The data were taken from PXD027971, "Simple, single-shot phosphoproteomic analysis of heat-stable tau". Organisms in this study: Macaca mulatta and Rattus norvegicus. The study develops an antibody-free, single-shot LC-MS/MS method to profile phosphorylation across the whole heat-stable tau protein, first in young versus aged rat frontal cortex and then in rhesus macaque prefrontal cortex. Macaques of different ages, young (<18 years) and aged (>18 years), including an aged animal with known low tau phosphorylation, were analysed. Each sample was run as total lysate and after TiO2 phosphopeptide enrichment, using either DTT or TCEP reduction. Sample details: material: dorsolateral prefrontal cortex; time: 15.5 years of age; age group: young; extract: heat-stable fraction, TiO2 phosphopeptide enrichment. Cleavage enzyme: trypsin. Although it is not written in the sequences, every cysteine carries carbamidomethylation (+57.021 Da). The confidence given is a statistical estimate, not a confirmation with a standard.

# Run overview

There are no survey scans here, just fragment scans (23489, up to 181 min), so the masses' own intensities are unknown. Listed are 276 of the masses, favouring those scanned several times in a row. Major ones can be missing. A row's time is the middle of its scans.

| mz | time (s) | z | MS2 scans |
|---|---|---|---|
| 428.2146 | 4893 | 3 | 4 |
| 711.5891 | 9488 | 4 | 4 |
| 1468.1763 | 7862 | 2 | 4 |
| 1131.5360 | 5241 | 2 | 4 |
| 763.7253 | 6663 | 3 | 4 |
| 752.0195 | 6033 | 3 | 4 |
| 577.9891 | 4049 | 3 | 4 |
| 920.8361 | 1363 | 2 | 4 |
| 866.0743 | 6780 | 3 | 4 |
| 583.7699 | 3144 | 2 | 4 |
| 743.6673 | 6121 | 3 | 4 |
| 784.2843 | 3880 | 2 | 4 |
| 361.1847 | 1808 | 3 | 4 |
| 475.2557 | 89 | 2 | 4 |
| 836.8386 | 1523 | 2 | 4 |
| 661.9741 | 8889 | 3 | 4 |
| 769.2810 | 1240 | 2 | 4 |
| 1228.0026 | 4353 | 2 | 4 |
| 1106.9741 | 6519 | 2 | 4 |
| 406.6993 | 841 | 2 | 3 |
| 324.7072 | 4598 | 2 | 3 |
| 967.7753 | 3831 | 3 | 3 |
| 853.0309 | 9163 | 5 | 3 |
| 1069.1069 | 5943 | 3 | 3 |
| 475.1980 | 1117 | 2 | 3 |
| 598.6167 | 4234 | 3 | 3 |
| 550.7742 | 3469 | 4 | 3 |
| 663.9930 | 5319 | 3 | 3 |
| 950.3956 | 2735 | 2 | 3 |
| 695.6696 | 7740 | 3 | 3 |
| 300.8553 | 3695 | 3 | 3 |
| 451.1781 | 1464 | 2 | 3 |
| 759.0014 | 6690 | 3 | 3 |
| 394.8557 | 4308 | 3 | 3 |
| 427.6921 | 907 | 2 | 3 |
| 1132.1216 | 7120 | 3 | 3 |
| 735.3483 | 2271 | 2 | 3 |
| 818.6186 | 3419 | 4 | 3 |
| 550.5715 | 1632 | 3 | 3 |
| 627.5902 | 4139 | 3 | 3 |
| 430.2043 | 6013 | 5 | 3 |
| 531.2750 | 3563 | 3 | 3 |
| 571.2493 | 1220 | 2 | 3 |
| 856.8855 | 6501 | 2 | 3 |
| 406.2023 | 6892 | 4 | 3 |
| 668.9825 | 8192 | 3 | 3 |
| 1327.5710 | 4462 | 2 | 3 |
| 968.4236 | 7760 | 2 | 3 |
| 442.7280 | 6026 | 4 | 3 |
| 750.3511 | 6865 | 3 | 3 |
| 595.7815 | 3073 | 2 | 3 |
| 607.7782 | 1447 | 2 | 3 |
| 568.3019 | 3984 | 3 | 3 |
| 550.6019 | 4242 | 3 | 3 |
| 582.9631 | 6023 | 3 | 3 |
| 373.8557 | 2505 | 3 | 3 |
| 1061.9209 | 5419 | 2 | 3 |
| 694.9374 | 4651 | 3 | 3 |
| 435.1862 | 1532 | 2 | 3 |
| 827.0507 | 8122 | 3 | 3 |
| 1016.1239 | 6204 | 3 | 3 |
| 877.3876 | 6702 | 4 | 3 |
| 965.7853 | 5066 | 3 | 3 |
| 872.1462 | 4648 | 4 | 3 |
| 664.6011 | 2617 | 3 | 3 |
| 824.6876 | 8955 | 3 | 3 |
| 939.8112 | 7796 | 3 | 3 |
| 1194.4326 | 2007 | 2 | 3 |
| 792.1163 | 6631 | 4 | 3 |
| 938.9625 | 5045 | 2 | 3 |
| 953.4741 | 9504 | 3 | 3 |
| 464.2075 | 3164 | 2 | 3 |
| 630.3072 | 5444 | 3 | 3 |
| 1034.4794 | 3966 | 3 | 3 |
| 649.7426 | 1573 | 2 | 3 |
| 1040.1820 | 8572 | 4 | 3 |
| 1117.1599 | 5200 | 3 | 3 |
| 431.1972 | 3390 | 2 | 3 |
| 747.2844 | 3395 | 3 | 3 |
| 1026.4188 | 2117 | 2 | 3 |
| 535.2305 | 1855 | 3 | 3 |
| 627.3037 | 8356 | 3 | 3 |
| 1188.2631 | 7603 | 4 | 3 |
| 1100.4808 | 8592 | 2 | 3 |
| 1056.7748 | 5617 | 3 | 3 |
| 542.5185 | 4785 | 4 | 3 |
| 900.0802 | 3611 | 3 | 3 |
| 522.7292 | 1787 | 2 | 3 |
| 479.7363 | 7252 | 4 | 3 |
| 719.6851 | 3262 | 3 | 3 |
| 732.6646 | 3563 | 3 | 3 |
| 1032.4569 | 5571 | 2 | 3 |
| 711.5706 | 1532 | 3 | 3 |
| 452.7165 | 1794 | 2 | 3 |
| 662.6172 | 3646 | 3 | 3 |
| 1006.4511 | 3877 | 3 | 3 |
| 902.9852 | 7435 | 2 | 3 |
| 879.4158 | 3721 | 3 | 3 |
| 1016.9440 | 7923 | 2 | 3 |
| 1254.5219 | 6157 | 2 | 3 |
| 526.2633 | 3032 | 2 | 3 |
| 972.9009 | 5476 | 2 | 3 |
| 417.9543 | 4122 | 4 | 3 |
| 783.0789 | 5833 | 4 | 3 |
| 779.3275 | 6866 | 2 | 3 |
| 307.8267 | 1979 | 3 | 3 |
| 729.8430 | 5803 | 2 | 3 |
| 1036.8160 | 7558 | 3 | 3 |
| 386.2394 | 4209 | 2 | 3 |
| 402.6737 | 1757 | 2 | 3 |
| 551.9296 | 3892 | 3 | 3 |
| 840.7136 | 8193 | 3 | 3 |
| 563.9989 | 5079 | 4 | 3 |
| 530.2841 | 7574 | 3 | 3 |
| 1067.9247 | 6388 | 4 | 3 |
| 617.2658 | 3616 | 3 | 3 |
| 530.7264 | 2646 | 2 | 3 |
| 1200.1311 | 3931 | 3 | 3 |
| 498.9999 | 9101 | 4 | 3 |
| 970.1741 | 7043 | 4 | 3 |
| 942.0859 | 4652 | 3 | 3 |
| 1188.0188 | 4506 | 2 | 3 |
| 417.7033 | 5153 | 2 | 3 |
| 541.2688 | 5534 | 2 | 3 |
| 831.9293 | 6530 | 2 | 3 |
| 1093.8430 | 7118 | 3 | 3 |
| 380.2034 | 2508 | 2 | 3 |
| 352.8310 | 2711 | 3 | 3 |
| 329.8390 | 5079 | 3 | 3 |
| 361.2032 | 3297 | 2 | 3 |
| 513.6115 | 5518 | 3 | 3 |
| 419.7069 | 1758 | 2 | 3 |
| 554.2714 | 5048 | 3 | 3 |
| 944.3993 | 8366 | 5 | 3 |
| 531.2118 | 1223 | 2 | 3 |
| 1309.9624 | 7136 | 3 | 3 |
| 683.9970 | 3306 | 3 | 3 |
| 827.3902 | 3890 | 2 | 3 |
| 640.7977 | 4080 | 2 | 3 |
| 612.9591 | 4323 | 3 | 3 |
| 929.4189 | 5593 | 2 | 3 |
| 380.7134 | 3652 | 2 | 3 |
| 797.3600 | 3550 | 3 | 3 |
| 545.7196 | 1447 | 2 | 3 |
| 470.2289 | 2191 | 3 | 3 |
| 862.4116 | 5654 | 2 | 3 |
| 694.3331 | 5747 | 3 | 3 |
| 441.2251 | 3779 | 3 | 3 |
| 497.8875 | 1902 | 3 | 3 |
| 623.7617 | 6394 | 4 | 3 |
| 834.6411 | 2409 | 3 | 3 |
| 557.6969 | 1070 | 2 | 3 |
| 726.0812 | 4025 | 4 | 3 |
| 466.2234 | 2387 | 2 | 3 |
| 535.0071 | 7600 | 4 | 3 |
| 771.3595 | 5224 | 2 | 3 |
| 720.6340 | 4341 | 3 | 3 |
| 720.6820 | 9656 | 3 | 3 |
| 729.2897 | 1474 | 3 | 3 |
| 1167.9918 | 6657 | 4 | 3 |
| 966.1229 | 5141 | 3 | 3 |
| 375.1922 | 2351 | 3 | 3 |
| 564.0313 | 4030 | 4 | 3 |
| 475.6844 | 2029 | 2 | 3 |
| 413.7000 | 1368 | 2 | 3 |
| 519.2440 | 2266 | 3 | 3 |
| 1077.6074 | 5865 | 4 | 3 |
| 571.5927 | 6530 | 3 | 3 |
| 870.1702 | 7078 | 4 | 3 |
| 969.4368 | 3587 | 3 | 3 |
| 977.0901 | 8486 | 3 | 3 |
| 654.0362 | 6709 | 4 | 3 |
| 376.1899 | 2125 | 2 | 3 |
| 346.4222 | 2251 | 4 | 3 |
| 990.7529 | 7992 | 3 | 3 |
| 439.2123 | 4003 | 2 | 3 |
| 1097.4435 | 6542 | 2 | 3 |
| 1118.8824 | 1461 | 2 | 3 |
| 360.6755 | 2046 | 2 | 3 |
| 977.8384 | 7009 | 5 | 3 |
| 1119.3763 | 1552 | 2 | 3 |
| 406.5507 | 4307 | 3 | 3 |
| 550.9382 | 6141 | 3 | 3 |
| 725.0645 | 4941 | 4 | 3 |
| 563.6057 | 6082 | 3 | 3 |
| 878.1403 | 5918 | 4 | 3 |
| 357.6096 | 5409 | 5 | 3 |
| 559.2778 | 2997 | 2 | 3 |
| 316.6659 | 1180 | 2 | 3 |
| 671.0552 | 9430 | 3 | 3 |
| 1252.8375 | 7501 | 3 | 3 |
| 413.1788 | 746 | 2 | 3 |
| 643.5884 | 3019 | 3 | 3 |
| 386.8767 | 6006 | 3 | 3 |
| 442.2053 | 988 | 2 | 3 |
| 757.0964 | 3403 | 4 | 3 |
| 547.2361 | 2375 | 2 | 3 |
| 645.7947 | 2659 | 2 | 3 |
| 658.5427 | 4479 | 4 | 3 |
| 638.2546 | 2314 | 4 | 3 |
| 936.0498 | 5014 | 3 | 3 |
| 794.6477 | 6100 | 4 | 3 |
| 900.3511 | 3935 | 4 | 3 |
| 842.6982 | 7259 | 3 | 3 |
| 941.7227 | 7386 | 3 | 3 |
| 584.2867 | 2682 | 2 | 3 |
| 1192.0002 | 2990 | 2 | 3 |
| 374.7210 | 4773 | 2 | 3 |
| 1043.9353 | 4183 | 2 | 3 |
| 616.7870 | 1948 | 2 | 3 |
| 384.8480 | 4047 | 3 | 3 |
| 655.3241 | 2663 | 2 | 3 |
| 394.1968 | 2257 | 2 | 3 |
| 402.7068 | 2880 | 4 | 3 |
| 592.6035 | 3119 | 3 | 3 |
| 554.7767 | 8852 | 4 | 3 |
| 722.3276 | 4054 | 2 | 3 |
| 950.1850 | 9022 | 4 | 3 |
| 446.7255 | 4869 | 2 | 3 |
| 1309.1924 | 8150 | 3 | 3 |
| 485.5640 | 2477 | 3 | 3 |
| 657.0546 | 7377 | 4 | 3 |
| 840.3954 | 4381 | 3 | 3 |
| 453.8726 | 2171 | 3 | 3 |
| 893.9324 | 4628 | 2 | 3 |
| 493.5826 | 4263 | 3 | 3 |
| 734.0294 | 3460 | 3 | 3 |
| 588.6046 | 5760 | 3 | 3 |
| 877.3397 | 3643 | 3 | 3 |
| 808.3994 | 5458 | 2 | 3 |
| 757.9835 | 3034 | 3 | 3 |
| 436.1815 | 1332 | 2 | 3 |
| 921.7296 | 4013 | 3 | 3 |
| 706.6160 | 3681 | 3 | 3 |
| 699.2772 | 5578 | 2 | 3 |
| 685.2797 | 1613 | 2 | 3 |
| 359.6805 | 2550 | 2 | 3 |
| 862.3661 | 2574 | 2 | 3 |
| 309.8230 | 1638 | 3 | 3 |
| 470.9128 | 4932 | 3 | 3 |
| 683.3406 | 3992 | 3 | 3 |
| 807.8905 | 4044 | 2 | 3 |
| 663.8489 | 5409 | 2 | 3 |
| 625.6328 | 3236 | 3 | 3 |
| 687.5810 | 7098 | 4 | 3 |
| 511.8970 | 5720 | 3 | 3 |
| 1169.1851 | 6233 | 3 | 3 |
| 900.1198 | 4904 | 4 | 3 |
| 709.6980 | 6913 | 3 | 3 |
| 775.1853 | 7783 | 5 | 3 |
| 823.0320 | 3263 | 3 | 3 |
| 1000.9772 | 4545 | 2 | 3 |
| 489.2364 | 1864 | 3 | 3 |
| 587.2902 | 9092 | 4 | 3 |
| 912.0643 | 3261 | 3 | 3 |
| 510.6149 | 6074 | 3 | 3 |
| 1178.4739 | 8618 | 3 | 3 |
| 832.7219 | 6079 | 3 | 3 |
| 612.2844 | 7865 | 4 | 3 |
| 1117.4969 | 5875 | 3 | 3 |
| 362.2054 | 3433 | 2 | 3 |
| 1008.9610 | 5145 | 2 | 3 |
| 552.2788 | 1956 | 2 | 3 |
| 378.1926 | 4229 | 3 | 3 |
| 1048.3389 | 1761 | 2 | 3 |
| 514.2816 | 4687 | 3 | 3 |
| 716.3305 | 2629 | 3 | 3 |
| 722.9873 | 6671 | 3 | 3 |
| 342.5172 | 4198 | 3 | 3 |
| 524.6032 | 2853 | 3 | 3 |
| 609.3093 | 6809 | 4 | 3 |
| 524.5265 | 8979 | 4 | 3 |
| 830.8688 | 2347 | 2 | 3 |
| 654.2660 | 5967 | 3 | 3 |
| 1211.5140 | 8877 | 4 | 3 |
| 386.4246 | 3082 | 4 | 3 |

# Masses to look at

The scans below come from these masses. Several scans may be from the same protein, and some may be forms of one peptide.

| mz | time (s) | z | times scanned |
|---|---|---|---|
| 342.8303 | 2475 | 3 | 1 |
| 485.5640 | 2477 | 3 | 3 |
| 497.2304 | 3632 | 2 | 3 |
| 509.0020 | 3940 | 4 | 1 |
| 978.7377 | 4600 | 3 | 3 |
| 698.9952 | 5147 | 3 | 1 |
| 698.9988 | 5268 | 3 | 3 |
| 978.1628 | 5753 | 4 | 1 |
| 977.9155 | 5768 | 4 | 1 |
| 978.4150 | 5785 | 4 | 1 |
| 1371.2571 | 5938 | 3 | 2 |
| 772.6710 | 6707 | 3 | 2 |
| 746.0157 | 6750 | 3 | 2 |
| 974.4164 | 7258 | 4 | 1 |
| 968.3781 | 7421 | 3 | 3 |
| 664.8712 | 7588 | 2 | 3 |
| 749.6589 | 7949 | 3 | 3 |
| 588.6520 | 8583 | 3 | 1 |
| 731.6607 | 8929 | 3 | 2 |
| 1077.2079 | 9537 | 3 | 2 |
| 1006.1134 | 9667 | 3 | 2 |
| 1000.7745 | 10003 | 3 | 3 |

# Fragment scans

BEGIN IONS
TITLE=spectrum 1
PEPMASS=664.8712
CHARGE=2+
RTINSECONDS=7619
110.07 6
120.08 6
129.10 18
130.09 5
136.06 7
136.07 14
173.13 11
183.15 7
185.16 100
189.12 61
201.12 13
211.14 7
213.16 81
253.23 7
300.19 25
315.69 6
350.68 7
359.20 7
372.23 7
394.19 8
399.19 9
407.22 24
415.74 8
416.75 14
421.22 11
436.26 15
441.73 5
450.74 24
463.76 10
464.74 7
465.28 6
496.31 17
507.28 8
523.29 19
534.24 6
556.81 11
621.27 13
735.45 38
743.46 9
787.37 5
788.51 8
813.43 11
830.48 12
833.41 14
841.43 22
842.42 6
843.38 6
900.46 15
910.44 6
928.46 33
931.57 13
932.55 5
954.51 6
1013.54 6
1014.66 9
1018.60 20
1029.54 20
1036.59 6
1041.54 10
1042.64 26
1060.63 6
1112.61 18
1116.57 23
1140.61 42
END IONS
ID: VLSPLRS(ph)PPLIG, confident, 99%
Protein: Microtubule-associated protein 1B (EGK_16567, G7MU92)
Peaks accounted for:
173.13: int LS-CO
183.15: int PL-CO
185.16: a2
189.12: y2
201.12: int LS
211.14: int PL
213.16: b2
300.19: b3
416.75: b8-H3PO4++
465.28: b9-H3PO4++
496.31: y5
534.24: int PLRS(ph)
735.45: b7-H3PO4
931.57: y9-H3PO4
1018.60: y10-H3PO4
1029.54: y9
1042.64: b10-H3PO4
1112.61: a10
1116.57: y10
1140.61: b10

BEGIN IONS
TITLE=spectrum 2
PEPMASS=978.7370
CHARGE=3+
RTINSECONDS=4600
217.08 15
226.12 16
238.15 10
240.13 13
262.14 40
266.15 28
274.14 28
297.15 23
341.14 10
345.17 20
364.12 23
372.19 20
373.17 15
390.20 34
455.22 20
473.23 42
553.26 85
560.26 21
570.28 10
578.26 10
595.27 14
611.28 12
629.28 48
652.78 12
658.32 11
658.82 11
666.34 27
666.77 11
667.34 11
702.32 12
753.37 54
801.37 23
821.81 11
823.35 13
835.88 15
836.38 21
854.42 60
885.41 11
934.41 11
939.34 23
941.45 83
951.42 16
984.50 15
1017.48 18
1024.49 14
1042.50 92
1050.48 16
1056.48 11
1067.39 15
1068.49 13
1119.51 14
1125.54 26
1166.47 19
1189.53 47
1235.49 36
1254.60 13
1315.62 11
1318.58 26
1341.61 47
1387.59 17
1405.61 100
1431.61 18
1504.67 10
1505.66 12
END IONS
ID: SEKQSS(ph)PDQVS(ph)PVSEM(ox)TSTSLYQDK, confident, 98%
Protein: Microtubule-associated protein 1B (EGK_16567, G7MU92)
Peaks accounted for:
217.08: b2
262.14: y2
341.14: int PDQ
345.17: b3
364.12: int VS(ph)P
372.19: y3-H2O
373.17: y3-NH3
390.20: y3
455.22: b4-H2O
473.23: b4
553.26: y4
560.26: b5
595.27: y10++
629.28: b6-H3PO4
666.34: y5
666.77: b12-H3PO4++
753.37: y6
801.37: y14++
835.88: y15-H3PO4++
836.38: y15-H3PO4++ isotope
854.42: y7
885.41: y16-H3PO4++
934.41: y16++
939.34: b8
941.45: y8
1024.49: y9-H2O
1042.50: y9
1067.39: b9
1068.49: b10-H3PO4
1125.54: y10-CH4SO
1166.47: b10
1189.53: y10
1235.49: b11-H3PO4
1318.58: y11
1341.61: y12-CH4SO
1387.59: y12-H2O
1405.61: y12
1431.61: b13-H3PO4
1504.67: y13

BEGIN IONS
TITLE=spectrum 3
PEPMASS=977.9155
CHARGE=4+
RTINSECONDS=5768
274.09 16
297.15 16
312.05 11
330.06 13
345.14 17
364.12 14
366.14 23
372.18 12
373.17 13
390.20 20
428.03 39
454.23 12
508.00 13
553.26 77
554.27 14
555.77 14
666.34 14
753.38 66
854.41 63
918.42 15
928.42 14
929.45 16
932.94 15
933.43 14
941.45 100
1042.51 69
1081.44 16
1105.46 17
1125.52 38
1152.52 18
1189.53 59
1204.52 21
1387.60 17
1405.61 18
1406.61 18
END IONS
ID: GAESPFEEKSEKQSS(ph)PDQVS(ph)PVSEM(ox)TSTSLYQDK, doubtful, 35%; or GAESPFEEKSEKQS(ph)S(ph)PDQVSPVSEM(ox)TSTSLYQDK, doubtful, 10%; or GAESPFEEKS(ph)EKQSS(ph)PDQVSPVSEM(ox)TSTSLYQDK, doubtful, 10%; or GAESPFEEKSEKQS(ph)SPDQVS(ph)PVSEM(ox)TSTSLYQDK, doubtful, 10%
Protein: Microtubule-associated protein 1B (EGK_16567, G7MU92), if the peptide is right
Peaks accounted for under the best match:
345.14: b4
364.12: int SEM(ox)
372.18: y3-H2O
373.17: y3-NH3
390.20: y3
553.26: y4
666.34: y5
753.38: y6
854.41: y7
941.45: y8
1042.51: y9
1105.46: b20-H3PO4++
1189.53: y10
1387.60: y12-H2O
1405.61: y12
1406.61: y12 isotope

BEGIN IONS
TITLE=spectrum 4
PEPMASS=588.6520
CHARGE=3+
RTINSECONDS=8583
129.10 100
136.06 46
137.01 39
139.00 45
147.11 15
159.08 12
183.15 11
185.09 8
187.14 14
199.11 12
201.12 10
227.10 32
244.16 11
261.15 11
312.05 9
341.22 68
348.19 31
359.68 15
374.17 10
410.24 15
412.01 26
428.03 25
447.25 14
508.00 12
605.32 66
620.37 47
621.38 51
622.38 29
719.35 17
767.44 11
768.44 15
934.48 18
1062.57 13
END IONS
ID: ASTTLDIKDTISAVSGGK, confident, 99%
Protein: Microtubule-associated protein 1B (EGK_16567, G7MU92)
Peaks accounted for:
129.10: y1-H2O
147.11: y1
159.08: b2
261.15: y3
348.19: y4
447.25: y5
605.32: y7
934.48: y10
1062.57: y11

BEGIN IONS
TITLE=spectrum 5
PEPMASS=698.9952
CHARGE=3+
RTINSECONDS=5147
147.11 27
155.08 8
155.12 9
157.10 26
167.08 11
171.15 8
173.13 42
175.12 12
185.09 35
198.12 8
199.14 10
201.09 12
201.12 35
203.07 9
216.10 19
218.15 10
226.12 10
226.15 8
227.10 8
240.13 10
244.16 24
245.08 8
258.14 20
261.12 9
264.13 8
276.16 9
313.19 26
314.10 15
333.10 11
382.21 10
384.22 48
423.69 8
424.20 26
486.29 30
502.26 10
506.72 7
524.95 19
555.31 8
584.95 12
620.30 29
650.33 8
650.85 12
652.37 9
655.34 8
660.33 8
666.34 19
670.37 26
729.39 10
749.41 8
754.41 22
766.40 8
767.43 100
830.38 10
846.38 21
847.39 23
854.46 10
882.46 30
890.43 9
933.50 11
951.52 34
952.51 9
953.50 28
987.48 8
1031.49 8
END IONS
ID: LSPSKS(ph)PSLS(ph)PSPPSPLEK, tentative, 45%; or LSPS(ph)KSPSLS(ph)PSPPSPLEK, doubtful, 10%; or LSPSKS(ph)PS(ph)LSPSPPSPLEK, doubtful, 10%; or LSPS(ph)KS(ph)PSLSPSPPSPLEK, doubtful, 10%
Protein: Microtubule-associated protein 1B (EGK_16567, G7MU92), if the peptide is right
Peaks accounted for under the best match:
147.11: y1
157.10: int SP-CO
167.08: int SP-H2O
173.13: a2
185.09: int SP
201.12: b2
258.14: y2-H2O
276.16: y2
313.19: int PSK
384.22: y7++
423.69: b8-H2O++
486.29: y4
555.31: y5-H2O
652.37: y6-H2O
666.34: prec-H3PO4+++
670.37: y6
749.41: y7-H2O
766.40: b8-H3PO4
767.43: y7
846.38: b8-H2O
847.39: b8-H2O isotope
854.46: y8
933.50: y9-H2O
951.52: y9

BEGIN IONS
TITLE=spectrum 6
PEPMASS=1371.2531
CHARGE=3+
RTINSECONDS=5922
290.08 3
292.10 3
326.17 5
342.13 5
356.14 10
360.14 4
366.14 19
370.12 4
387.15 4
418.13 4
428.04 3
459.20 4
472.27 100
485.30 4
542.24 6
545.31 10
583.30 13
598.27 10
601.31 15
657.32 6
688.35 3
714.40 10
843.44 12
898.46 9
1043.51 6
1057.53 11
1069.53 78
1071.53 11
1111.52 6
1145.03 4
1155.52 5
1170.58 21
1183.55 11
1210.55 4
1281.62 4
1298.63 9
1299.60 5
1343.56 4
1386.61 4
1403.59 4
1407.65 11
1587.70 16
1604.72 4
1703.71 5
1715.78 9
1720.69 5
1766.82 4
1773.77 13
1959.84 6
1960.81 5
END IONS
ID: ETEVTKGPAES(ph)PDEGITTTEGEGECEQTPEELEPVEK, leaning, 75%
Protein: Microtubule-associated protein 1B (EGK_16567, G7MU92), if the peptide is right
Peaks accounted for:
290.08: int EC
326.17: int EPV
342.13: b3-H2O
356.14: int PEE
360.14: b3
418.13: int CEQ
459.20: b4
472.27: y4
542.24: b5-H2O
583.30: y5-H2O
598.27: int PEELE
601.31: y5
688.35: b6
714.40: y6
843.44: y7
1069.53: y9
1111.52: b11-H3PO4
1170.58: y10
1281.62: y11-NH3
1298.63: y11
1403.59: y25++
1587.70: y13
1703.71: b16-NH3
1720.69: b16
1773.77: y15
1959.84: y17

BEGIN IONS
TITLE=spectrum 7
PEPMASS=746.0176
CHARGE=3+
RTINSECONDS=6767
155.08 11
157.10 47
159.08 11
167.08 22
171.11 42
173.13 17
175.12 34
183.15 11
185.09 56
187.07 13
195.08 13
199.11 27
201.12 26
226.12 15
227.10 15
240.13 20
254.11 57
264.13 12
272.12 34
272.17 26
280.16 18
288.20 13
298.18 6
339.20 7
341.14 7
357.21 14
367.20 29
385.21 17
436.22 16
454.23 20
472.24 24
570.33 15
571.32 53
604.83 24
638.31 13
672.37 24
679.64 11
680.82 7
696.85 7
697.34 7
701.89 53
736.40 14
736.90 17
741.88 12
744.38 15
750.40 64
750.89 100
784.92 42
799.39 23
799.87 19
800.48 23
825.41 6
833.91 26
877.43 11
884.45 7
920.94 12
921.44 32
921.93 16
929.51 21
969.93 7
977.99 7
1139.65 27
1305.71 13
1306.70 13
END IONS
ID: SPSLSPS(ph)PPS(ph)PIEKTPLGER, tentative, 50%; or SPSLSPS(ph)PPS(ph)PLEKTPLGER, tentative, 50%
Protein: Microtubule-associated protein 1B (EGK_16567, G7MU92)
Peaks accounted for under the best match:
157.10: a2
159.08: int GE-CO
167.08: b2-H2O
171.11: int LG
173.13: int SL-CO
175.12: y1
185.09: b2
187.07: int GE
199.11: int TP
201.12: int SL
254.11: b3-H2O
272.12: b3
280.16: int PSL-H2O
298.18: int PSL
357.21: a4
367.20: b4-H2O
385.21: b4
454.23: b5-H2O
472.24: b5
570.33: y10++
571.32: y5
604.83: y11-H3PO4++
638.31: b7-H3PO4
672.37: y6
701.89: y13-H3PO4++
741.88: y13-H2O++
750.89: y13++
800.48: y7
833.91: y15-H3PO4++
877.43: y16-H3PO4++
929.51: y8
1139.65: y10
1305.71: y12-H3PO4

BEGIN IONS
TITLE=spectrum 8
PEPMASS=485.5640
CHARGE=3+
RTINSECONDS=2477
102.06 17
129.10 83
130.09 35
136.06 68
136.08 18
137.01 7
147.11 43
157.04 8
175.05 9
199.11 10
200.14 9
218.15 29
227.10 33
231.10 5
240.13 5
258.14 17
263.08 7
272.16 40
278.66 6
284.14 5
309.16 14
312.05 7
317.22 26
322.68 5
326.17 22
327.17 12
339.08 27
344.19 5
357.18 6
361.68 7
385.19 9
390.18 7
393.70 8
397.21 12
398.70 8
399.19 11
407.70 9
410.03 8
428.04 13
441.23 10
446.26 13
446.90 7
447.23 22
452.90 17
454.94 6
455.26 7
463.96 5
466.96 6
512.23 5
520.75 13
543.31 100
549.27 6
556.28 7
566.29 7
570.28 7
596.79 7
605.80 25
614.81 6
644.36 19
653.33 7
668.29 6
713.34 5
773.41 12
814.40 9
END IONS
ID: KES(ph)KEETPEVAK, confident, 99%
Protein: Microtubule-associated protein 1B (EGK_16567, G7MU92)
Peaks accounted for:
102.06: imm. E
129.10: y1-H2O
130.09: y1-NH3
147.11: y1
199.11: int TP
200.14: y2-H2O
218.15: y2
227.10: int PE
231.10: int ET
240.13: b2-H2O
258.14: b2
272.16: y5++
317.22: y3
322.68: y6++
326.17: int PEV
327.17: b3-H3PO4
357.18: b6-H3PO4++
397.21: int PEVA
407.70: b7-H3PO4++
446.26: y4
452.90: prec-H3PO4+++
455.26: b4-H3PO4
520.75: b9-H3PO4++
543.31: y5
570.28: b10-H3PO4++
605.80: b11-H3PO4++
614.81: y11-H3PO4++
644.36: y6
713.34: b6-H3PO4
773.41: y7
814.40: b7-H3PO4

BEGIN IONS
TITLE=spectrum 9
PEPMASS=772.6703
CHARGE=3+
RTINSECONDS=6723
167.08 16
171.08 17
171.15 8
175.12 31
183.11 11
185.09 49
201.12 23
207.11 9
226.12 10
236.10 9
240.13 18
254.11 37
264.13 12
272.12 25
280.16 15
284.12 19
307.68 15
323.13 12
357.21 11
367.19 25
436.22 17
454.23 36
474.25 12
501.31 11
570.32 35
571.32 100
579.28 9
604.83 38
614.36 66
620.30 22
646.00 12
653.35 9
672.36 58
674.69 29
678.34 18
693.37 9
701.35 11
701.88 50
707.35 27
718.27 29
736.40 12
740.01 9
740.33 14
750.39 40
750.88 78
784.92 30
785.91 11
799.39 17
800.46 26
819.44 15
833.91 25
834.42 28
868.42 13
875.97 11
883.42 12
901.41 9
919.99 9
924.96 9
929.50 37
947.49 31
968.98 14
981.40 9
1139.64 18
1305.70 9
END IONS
ID: SPSLS(ph)PS(ph)PPS(ph)PIEKTPLGER, tentative, 45%; or SPSLS(ph)PS(ph)PPS(ph)PLEKTPLGER, tentative, 45%
Protein: Microtubule-associated protein 1B (EGK_16567, G7MU92)
Peaks accounted for under the best match:
167.08: b2-H2O
175.12: y1
183.11: int SL-H2O
185.09: b2
201.12: int SL
254.11: b3-H2O
272.12: b3
367.19: b4-H2O
454.23: b5-H3PO4
570.32: y10++
571.32: y5
604.83: y11-H3PO4++
653.35: y12-H3PO4++
672.36: y6
701.88: y13-H3PO4++
718.27: b7-H3PO4
740.01: prec-H3PO4+++
750.88: y13++
800.46: y7
833.91: y15-H3PO4++
834.42: y15-H3PO4++ isotope
929.50: y8
1139.64: y10
1305.70: y12-H3PO4

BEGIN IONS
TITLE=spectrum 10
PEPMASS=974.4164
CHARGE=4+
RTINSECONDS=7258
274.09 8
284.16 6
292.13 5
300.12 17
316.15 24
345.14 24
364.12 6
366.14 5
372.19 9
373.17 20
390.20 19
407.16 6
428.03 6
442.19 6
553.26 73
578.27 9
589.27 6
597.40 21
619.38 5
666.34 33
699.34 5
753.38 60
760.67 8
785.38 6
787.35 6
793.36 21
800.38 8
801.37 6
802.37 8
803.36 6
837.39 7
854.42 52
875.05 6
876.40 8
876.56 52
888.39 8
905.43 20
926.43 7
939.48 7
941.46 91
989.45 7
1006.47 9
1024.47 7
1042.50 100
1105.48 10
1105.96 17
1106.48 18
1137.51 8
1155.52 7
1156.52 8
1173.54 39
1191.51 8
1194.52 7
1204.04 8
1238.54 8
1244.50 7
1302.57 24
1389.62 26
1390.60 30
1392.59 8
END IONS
ID: GAESPFEEKSEKQSS(ph)PDQVS(ph)PVSEMTSTSLYQDK as its M+2 isotope, tentative, 60%; or GAESPFEEKSEKQS(ph)SPDQVS(ph)PVSEMTSTSLYQDK as its M+2 isotope, doubtful, 15%; or GAESPFEEKSEKQS(ph)S(ph)PDQVSPVSEMTSTSLYQDK as its M+2 isotope, doubtful, 15%
Protein: Microtubule-associated protein 1B (EGK_16567, G7MU92)
Peaks accounted for under the best match:
284.16: int PVS
292.13: int YQ
316.15: int VSE
345.14: b4
364.12: int VS(ph)P
372.19: y3-H2O
373.17: y3-NH3
390.20: y3
407.16: int YQD
442.19: b5
553.26: y4
578.27: y10-H2O++
589.27: b6
666.34: y5
753.38: y6
793.36: y14++
802.37: b15-H3PO4++
837.39: y7-NH3
854.42: y7
941.46: y8
1042.50: y9
1105.48: b20-H3PO4++
1155.52: y10-H2O
1156.52: y10-NH3
1173.54: y10
1191.51: b11
1238.54: y22-H3PO4++
1302.57: y11
1389.62: y12

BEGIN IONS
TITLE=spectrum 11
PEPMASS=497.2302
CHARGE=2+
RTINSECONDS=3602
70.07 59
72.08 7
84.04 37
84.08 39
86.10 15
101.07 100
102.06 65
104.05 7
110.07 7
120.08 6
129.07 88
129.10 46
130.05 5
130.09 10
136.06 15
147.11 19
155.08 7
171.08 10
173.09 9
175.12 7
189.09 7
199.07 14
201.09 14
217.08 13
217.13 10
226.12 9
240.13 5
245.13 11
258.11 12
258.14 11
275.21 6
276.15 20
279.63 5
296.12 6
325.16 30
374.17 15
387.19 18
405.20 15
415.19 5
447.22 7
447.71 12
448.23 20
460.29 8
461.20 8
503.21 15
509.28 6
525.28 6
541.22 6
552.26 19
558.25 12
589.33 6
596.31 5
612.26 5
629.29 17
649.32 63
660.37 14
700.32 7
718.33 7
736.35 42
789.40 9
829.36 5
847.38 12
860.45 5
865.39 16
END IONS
ID: GAESPFEEK, confident, 99%
Protein: Microtubule-associated protein 1B (EGK_16567, G7MU92)
Peaks accounted for:
70.07: imm. P
84.04: imm. E-H2O
84.08: imm. K-NH3
101.07: a2
102.06: imm. E
120.08: imm. F
129.07: b2
129.10: y1-H2O
130.09: y1-NH3
147.11: y1
173.09: int AE-CO
189.09: int ES-CO
199.07: int ES-H2O
201.09: int AE
217.08: int ES
217.13: int PF-CO
245.13: int PF
258.11: b3
258.14: y2-H2O
276.15: y2
325.16: y5++
374.17: int PFE
387.19: y3-H2O
405.20: y3
461.20: int ESPF
503.21: int PFEE
552.26: y4
649.32: y5
718.33: y6-H2O
736.35: y6
847.38: y7-H2O
865.39: y7
Probable second peptide in the scan: KDDAQAAEAEANKK (3+), giving y2 275.21, y4 460.29, b5 558.25, y5 589.33, b6 629.29, y6 660.37, b7 700.32, y7 789.40, y8 860.45

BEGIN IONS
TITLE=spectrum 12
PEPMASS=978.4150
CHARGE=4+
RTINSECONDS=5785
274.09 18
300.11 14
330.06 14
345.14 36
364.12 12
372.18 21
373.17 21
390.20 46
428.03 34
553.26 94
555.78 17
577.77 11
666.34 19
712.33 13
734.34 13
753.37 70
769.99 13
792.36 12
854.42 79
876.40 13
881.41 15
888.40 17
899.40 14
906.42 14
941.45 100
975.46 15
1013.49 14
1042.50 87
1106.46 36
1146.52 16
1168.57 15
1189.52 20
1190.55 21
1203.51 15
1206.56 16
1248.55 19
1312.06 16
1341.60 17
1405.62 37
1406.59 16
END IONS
ID: GAESPFEEKSEKQSS(ph)PDQVS(ph)PVSEM(ox)TSTSLYQDK as its M+2 isotope, doubtful, 35%; or GAESPFEEKSEKQS(ph)SPDQVS(ph)PVSEM(ox)TSTSLYQDK as its M+2 isotope, doubtful, 10%; or GAESPFEEKSEKQS(ph)S(ph)PDQVSPVSEM(ox)TSTSLYQDK as its M+2 isotope, doubtful, 10%; or GAES(ph)PFEEKSEKQSS(ph)PDQVSPVSEM(ox)TSTSLYQDK as its M+2 isotope, doubtful, 5%
Protein: Microtubule-associated protein 1B (EGK_16567, G7MU92), if the peptide is right
Peaks accounted for under the best match:
345.14: b4
372.18: y3-H2O
373.17: y3-NH3
390.20: y3
553.26: y4
666.34: y5
753.37: y6
792.36: y14-H2O++
854.42: y7
941.45: y8
975.46: b9
1042.50: y9
1189.52: y10
1203.51: b22-H3PO4++
1341.60: y12-CH4SO
1405.62: y12

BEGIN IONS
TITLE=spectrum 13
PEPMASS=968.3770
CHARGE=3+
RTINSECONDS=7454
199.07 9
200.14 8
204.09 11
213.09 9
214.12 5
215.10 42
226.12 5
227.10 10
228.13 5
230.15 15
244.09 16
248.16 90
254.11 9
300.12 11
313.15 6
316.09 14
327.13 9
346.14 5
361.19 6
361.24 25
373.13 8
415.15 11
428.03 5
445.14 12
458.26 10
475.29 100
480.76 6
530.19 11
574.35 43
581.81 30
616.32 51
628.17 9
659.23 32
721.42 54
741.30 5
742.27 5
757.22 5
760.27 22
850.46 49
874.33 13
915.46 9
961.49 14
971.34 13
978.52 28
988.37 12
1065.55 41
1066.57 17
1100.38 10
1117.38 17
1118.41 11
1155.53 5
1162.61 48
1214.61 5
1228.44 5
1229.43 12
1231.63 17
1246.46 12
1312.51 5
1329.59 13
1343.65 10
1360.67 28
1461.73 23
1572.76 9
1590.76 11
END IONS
ID: DVMS(ph)DETNNEETES(ph)PSQEFVNITK, fairly confident, 95%
Protein: Microtubule-associated protein 1B (EGK_16567, G7MU92)
Peaks accounted for:
200.14: int NI-CO
214.12: int VN
215.10: b2
228.13: int NI
230.15: y2-H2O
244.09: int NE
248.16: y2
313.15: int PSQ
346.14: b3
361.19: int FVN
361.24: y3
373.13: int NEE
458.26: y4-NH3
475.29: y4
480.76: y8-H2O++
530.19: b5-H3PO4
574.35: y5
581.81: y10++
616.32: y11-H3PO4++
628.17: b5
659.23: b6-H3PO4
721.42: y6
760.27: b7-H3PO4
850.46: y7
961.49: y8-NH3
978.52: y8
988.37: b9-H3PO4
1065.55: y9
1162.61: y10
1231.63: y11-H3PO4
1360.67: y12-H3PO4
1590.76: y14-H3PO4

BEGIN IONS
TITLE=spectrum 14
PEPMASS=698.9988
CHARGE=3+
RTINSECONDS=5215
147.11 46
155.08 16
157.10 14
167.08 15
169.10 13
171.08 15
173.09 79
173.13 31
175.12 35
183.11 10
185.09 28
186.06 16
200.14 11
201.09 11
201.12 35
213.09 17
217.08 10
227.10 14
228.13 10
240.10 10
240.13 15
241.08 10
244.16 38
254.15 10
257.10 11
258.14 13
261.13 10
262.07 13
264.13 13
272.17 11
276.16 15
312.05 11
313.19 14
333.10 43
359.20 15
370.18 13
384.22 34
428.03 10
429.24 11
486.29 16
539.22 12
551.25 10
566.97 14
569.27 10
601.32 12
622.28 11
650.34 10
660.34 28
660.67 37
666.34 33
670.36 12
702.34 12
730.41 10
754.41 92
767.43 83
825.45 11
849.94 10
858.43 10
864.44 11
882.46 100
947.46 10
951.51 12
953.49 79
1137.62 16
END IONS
ID: LSPSKS(ph)PSLS(ph)PSPPSPLEK, tentative, 45%; or LSPSKSPS(ph)LS(ph)PSPPSPLEK, doubtful, 15%; or LSPSKS(ph)PS(ph)LSPSPPSPLEK, doubtful, 10%; or LSPS(ph)KSPSLS(ph)PSPPSPLEK, doubtful, 5%
Protein: Microtubule-associated protein 1B (EGK_16567, G7MU92), if the peptide is right
Peaks accounted for under the best match:
147.11: y1
173.13: a2
183.11: b2-H2O
201.12: b2
258.14: y2-H2O
276.16: y2
313.19: int PSK
384.22: y7++
486.29: y4
551.25: y10-NH3++
666.34: prec-H3PO4+++
767.43: y7
951.51: y9

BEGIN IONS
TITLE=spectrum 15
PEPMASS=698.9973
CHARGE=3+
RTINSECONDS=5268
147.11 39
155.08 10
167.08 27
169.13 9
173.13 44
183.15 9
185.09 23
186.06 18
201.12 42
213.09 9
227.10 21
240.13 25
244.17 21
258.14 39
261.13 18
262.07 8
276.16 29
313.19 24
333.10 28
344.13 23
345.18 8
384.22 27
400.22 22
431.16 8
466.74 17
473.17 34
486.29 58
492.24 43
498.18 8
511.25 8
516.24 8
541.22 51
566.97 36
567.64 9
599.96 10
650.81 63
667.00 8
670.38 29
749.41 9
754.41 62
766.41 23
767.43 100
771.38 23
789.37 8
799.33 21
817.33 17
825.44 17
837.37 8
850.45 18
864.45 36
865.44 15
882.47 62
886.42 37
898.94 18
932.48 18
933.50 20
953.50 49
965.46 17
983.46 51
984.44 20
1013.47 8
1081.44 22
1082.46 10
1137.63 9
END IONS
ID: LSPSKSPSLS(ph)PS(ph)PPSPLEK, doubtful, 25%; or LSPSKSPS(ph)LSPS(ph)PPSPLEK, doubtful, 25%; or LSPSKS(ph)PSLSPS(ph)PPSPLEK, doubtful, 20%; or LSPSKS(ph)PSLS(ph)PSPPSPLEK, doubtful, 5%
Protein: Microtubule-associated protein 1B (EGK_16567, G7MU92), if the peptide is right
Peaks accounted for under the best match:
147.11: y1
173.13: a2
201.12: b2
258.14: y2-H2O
276.16: y2
313.19: int PSK
384.22: y7++
400.22: int SPSK
486.29: y4
516.24: y9++
650.81: y12-H3PO4++
670.38: y6
749.41: y7-H2O
766.41: b8-H2O
767.43: y7
898.94: y17-H3PO4++
933.50: y9-H3PO4
1013.47: y9-H2O

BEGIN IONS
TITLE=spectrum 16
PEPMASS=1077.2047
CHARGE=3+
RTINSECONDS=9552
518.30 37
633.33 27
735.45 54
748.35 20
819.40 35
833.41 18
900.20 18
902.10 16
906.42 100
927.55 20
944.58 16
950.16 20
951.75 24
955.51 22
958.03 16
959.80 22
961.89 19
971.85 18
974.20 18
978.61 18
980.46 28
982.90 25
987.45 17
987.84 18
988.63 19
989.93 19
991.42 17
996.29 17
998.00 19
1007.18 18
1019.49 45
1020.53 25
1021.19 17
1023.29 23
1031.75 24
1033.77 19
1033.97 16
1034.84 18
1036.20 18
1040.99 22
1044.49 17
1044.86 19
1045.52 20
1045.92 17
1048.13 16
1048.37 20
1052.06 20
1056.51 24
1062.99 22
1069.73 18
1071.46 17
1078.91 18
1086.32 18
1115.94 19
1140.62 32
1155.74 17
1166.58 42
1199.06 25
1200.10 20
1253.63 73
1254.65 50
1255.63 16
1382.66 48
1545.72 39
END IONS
ID: VLS(ph)PLRSPPLIGSESAYESFLSADDKASGR, tentative, 50%; or VLSPLRS(ph)PPLIGSESAYESFLSADDKASGR, tentative, 40%
Protein: Microtubule-associated protein 1B (EGK_16567, G7MU92)
Peaks accounted for under the best match:
518.30: y5
633.33: y6
735.45: b7-H3PO4
748.35: y7
819.40: y8
906.42: y9
980.46: b18-NH3++
1019.49: y10
1140.62: b10
1155.74: b11-H3PO4
1166.58: y11
1199.06: y23++
1382.66: y13
1545.72: y14

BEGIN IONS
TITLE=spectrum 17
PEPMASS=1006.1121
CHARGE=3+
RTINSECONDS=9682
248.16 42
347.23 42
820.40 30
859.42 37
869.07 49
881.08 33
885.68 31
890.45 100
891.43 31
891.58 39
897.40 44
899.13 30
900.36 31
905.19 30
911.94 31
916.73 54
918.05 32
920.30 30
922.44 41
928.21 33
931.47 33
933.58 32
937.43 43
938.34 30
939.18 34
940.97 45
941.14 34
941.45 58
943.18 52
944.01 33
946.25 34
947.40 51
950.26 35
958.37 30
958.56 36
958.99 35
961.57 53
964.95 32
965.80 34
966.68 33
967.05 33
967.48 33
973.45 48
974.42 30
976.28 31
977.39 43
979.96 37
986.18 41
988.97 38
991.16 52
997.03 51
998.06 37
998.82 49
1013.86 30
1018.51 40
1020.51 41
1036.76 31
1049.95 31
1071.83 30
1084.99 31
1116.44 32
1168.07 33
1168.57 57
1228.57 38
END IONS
ID: S(ph)LM(ox)SS(ph)PEDLTKDFEELKAEEVDVTK, tentative, 40%; or S(ph)LM(ox)S(ph)SPEDLTKDFEELKAEEVDVTK, doubtful, 15%; or SLM(ox)S(ph)S(ph)PEDLTKDFEELKAEEVDVTK, doubtful, 5%
Protein: Microtubule-associated protein 1B (EGK_16567, G7MU92), if the peptide is right
Peaks accounted for under the best match:
248.16: y2
347.23: y3
890.45: y8
940.97: y16++
973.45: prec-H3PO4+++
1168.07: y20++
1168.57: y20++ isotope

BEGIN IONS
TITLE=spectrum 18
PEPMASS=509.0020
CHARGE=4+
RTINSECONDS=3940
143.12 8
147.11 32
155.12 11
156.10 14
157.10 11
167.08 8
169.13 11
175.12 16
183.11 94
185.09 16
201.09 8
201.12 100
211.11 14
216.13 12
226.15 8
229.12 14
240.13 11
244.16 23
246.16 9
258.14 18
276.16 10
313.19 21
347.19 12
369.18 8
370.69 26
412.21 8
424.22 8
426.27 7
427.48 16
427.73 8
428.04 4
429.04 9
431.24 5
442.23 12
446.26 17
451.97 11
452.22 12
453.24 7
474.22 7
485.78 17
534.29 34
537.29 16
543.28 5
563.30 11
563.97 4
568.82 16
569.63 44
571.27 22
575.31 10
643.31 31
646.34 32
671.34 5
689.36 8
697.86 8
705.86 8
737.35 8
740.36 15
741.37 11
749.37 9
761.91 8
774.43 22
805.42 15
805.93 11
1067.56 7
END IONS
ID: EVPSKEEPS(ph)PVKAEVAEK, confident, 99%
Protein: Microtubule-associated protein 1B (EGK_16567, G7MU92)
Peaks accounted for:
147.11: y1
201.12: a2
211.11: b2-H2O
229.12: b2
258.14: y2-H2O
276.16: y2
313.19: int PSK
347.19: y3
412.21: y11+++
442.23: int PSKE
446.26: y4
451.97: y16++++
452.22: y16++++ isotope
474.22: int SKEE
485.78: y9++
568.82: y11-H3PO4++
571.27: int PSKEE
575.31: y5
646.34: y6
697.86: y13-H3PO4++
761.91: y14-H3PO4++
774.43: y7
805.42: y15-H3PO4++

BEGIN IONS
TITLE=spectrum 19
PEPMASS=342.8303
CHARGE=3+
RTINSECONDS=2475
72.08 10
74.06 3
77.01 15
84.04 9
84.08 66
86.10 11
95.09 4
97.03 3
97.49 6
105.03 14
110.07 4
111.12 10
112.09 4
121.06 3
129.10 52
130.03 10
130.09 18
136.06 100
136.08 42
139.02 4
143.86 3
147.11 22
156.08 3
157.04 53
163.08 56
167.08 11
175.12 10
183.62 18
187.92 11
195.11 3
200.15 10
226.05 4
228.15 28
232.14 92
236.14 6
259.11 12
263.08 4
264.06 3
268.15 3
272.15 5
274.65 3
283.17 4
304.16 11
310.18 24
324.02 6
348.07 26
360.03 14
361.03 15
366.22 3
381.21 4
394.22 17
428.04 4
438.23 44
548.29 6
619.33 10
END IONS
ID: RAPS(ph)PGAYK, confident, 99%
Protein: Atrophin 1 (ATN1, F7G4Z0)
Peaks accounted for:
74.06: y1++
84.08: imm. K-NH3
112.09: imm. R-NH3
129.10: y1-H2O
130.09: y1-NH3
136.08: imm. Y
147.11: y1
200.15: a2
228.15: b2
268.15: y5++
274.65: b6-H3PO4++
310.18: y2
381.21: y3
394.22: b4-H3PO4
438.23: y4
548.29: b6-H3PO4
619.33: b7-H3PO4

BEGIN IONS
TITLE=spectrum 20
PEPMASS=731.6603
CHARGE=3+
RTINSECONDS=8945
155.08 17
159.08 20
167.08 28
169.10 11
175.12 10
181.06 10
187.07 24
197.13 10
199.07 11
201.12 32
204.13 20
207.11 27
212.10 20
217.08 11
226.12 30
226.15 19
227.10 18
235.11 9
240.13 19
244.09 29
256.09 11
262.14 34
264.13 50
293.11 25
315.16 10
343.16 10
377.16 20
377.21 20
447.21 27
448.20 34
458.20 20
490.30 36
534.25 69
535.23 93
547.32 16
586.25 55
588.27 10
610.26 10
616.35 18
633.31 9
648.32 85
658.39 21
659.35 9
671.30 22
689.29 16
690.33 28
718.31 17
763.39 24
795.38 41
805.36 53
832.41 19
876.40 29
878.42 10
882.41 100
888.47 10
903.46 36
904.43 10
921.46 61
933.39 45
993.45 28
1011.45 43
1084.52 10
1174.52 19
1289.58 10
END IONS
ID: S(ph)PPLIGSESAYESFLSADDK, confident, 99%
Protein: Microtubule-associated protein 1B (EGK_16567, G7MU92)
Peaks accounted for:
159.08: int SA
167.08: b2-H3PO4
187.07: int AD
199.07: int SE-H2O
201.12: int LS
207.11: int AY-CO
217.08: int SE
235.11: int AY
262.14: y2
264.13: b3-H3PO4
293.11: int YE
377.16: y3
377.21: b4-H3PO4
448.20: y4
490.30: b5-H3PO4
535.23: y5
547.32: b6-H3PO4
648.32: y6
763.39: b8-H3PO4
795.38: y7
882.41: y8
921.46: b10-H3PO4
993.45: y9-H2O
1011.45: y9
1084.52: b11-H3PO4
1174.52: y10

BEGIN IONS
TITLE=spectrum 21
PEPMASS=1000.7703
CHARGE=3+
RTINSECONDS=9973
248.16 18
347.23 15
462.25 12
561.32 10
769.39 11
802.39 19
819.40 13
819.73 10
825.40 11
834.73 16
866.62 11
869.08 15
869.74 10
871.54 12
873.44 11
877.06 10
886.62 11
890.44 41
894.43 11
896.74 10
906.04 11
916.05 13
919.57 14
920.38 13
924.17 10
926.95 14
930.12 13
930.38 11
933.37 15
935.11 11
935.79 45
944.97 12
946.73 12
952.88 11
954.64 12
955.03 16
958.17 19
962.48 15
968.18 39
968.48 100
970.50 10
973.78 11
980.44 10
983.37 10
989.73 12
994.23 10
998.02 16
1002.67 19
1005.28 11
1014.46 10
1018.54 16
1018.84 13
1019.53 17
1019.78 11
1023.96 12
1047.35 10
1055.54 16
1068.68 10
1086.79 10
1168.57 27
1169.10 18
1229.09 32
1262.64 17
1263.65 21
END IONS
ID: S(ph)LMSS(ph)PEDLTKDFEELKAEEVDVTK, tentative, 40%; or SLMS(ph)S(ph)PEDLTKDFEELKAEEVDVTK, doubtful, 20%; or S(ph)LMS(ph)SPEDLTKDFEELKAEEVDVTK, doubtful, 15%; or SLMSS(ph)PEDLT(ph)KDFEELKAEEVDVTK, doubtful, 5%
Protein: Microtubule-associated protein 1B (EGK_16567, G7MU92)
Peaks accounted for under the best match:
248.16: y2
347.23: y3
462.25: y4
561.32: y5
819.40: y7
890.44: y8
983.37: b16-NH3++
1018.54: y9
1019.53: y9 isotope

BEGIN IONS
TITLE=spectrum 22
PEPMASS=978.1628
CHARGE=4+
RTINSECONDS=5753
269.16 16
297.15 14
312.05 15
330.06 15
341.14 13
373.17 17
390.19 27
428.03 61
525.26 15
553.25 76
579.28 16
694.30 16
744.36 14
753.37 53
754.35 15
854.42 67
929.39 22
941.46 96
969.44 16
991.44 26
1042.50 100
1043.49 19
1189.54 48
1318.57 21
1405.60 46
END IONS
ID: GAESPFEEKSEKQSS(ph)PDQVS(ph)PVSEM(ox)TSTSLYQDK as its M+1 isotope, doubtful, 20%; or GAES(ph)PFEEKSEKQSSPDQVS(ph)PVSEM(ox)TSTSLYQDK as its M+1 isotope, doubtful, 20%; or GAES(ph)PFEEKSEKQSS(ph)PDQVSPVSEM(ox)TSTSLYQDK as its M+1 isotope, doubtful, 20%; or GAESPFEEKSEKQS(ph)SPDQVS(ph)PVSEM(ox)TSTSLYQDK as its M+1 isotope, doubtful, 5%
Protein: Microtubule-associated protein 1B (EGK_16567, G7MU92), if the peptide is right
Peaks accounted for under the best match:
341.14: int PDQ
373.17: y3-NH3
390.19: y3
553.25: y4
694.30: y12-H2O++
753.37: y6
854.42: y7
941.46: y8
1042.50: y9
1189.54: y10
1318.57: y11
1405.60: y12

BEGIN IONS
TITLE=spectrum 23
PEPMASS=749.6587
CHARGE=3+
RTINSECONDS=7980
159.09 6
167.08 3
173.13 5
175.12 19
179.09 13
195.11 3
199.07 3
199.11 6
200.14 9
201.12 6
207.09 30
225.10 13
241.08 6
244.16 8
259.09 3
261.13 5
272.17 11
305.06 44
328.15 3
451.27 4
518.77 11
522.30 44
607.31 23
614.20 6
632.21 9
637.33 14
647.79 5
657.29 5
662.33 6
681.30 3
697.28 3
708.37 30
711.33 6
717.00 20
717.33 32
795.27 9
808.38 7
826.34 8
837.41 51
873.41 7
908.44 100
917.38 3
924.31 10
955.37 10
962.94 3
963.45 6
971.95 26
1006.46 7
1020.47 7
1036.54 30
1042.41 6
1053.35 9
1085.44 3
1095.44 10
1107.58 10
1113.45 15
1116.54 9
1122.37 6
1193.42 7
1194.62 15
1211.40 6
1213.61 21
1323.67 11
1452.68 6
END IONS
ID: HS(ph)PTEYEESAKAEADAYIR, fairly confident, 95%
Protein: Microtubule-associated protein 1B (EGK_16567, G7MU92)
Peaks accounted for:
175.12: y1
199.11: int PT
200.14: int AK
207.09: b2-H3PO4
241.08: int EE-H2O
259.09: int EE
305.06: b2
328.15: int PTE
451.27: y3
518.77: y9++
522.30: y4
614.20: b5-H2O
632.21: b5
637.33: y5
662.33: y12++
697.28: b6-H3PO4
708.37: y6
717.00: prec-H3PO4+++
717.33: prec-H3PO4+++ isotope
795.27: b6
808.38: y14++
826.34: b7-H3PO4
837.41: y7
908.44: y8
924.31: b7
955.37: b8-H3PO4
962.94: y17-H2O++
963.45: y17-NH3++
971.95: y17++
1006.46: y18-H3PO4++
1036.54: y9
1042.41: b9-H3PO4
1053.35: b8
1107.58: y10
1113.45: b10-H3PO4
1122.37: b9-H2O
1193.42: b10-H2O
1194.62: y11
1211.40: b10
1323.67: y12
1452.68: y13

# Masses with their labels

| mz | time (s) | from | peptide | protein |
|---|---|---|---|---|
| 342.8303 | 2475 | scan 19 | RAPS(ph)PGAYK | ATN1 |
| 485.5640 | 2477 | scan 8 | KES(ph)KEETPEVAK | Microtubule-associated protein 1B (G7MU92) |
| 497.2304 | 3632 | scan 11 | GAESPFEEK | Microtubule-associated protein 1B (G7MU92) |
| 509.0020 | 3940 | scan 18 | EVPSKEEPS(ph)PVKAEVAEK | Microtubule-associated protein 1B (G7MU92) |
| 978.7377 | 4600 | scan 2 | SEKQSS(ph)PDQVS(ph)PVSEM(ox)TSTSLYQDK | Microtubule-associated protein 1B (G7MU92) |
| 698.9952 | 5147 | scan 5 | LSPSKS(ph)PSLS(ph)PSPPSPLEK (only a guess) | Microtubule-associated protein 1B (G7MU92), if the peptide is right |
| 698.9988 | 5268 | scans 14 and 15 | LSPSKS(ph)PSLS(ph)PSPPSPLEK (only a guess) | Microtubule-associated protein 1B (G7MU92), if the peptide is right |
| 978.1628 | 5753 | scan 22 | GAESPFEEKSEKQSS(ph)PDQVS(ph)PVSEM(ox)TSTSLYQDK as its M+1 isotope (only a guess) | Microtubule-associated protein 1B (G7MU92), if the peptide is right |
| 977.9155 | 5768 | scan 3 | GAESPFEEKSEKQSS(ph)PDQVS(ph)PVSEM(ox)TSTSLYQDK (only a guess) | Microtubule-associated protein 1B (G7MU92), if the peptide is right |
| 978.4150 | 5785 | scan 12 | GAESPFEEKSEKQSS(ph)PDQVS(ph)PVSEM(ox)TSTSLYQDK as its M+2 isotope (only a guess) | Microtubule-associated protein 1B (G7MU92), if the peptide is right |
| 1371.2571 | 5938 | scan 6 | ETEVTKGPAES(ph)PDEGITTTEGEGECEQTPEELEPVEK (uncertain) | Microtubule-associated protein 1B (G7MU92), if the peptide is right |
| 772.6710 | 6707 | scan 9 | SPSLS(ph)PS(ph)PPS(ph)PIEKTPLGER (I or L uncertain) | Microtubule-associated protein 1B (G7MU92) |
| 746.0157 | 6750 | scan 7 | SPSLSPS(ph)PPS(ph)PIEKTPLGER (I or L uncertain) | Microtubule-associated protein 1B (G7MU92) |
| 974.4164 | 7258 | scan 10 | GAESPFEEKSEKQSS(ph)PDQVS(ph)PVSEMTSTSLYQDK as its M+2 isotope (site uncertain) | Microtubule-associated protein 1B (G7MU92) |
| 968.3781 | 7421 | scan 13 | DVMS(ph)DETNNEETES(ph)PSQEFVNITK | Microtubule-associated protein 1B (G7MU92) |
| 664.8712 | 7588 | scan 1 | VLSPLRS(ph)PPLIG | Microtubule-associated protein 1B (G7MU92) |
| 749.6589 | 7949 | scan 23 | HS(ph)PTEYEESAKAEADAYIR | Microtubule-associated protein 1B (G7MU92) |
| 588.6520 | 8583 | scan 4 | ASTTLDIKDTISAVSGGK | Microtubule-associated protein 1B (G7MU92) |
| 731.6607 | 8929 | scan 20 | S(ph)PPLIGSESAYESFLSADDK | Microtubule-associated protein 1B (G7MU92) |
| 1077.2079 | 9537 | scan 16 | VLS(ph)PLRSPPLIGSESAYESFLSADDKASGR (site uncertain) | Microtubule-associated protein 1B (G7MU92) |
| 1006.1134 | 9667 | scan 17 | S(ph)LM(ox)SS(ph)PEDLTKDFEELKAEEVDVTK (only a guess) | Microtubule-associated protein 1B (G7MU92), if the peptide is right |
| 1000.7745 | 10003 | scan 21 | S(ph)LMSS(ph)PEDLTKDFEELKAEEVDVTK (site uncertain) | Microtubule-associated protein 1B (G7MU92) |

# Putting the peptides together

- Scans 1, 2, 4, 7, 8, 9, 10, 11, 13, 16, 18, 20, 21 and 23: 13 peptides of Microtubule-associated protein 1B (EGK_16567, G7MU92). These scans cover residues 559-570, 606-623, 828-852, 969-987, 1141-1164, 1233-1250, 1256-1275 and 1394-1457 of its 2468 residues. Scans 3, 5, 6, 12, 14, 15, 17 and 22 may belong here too.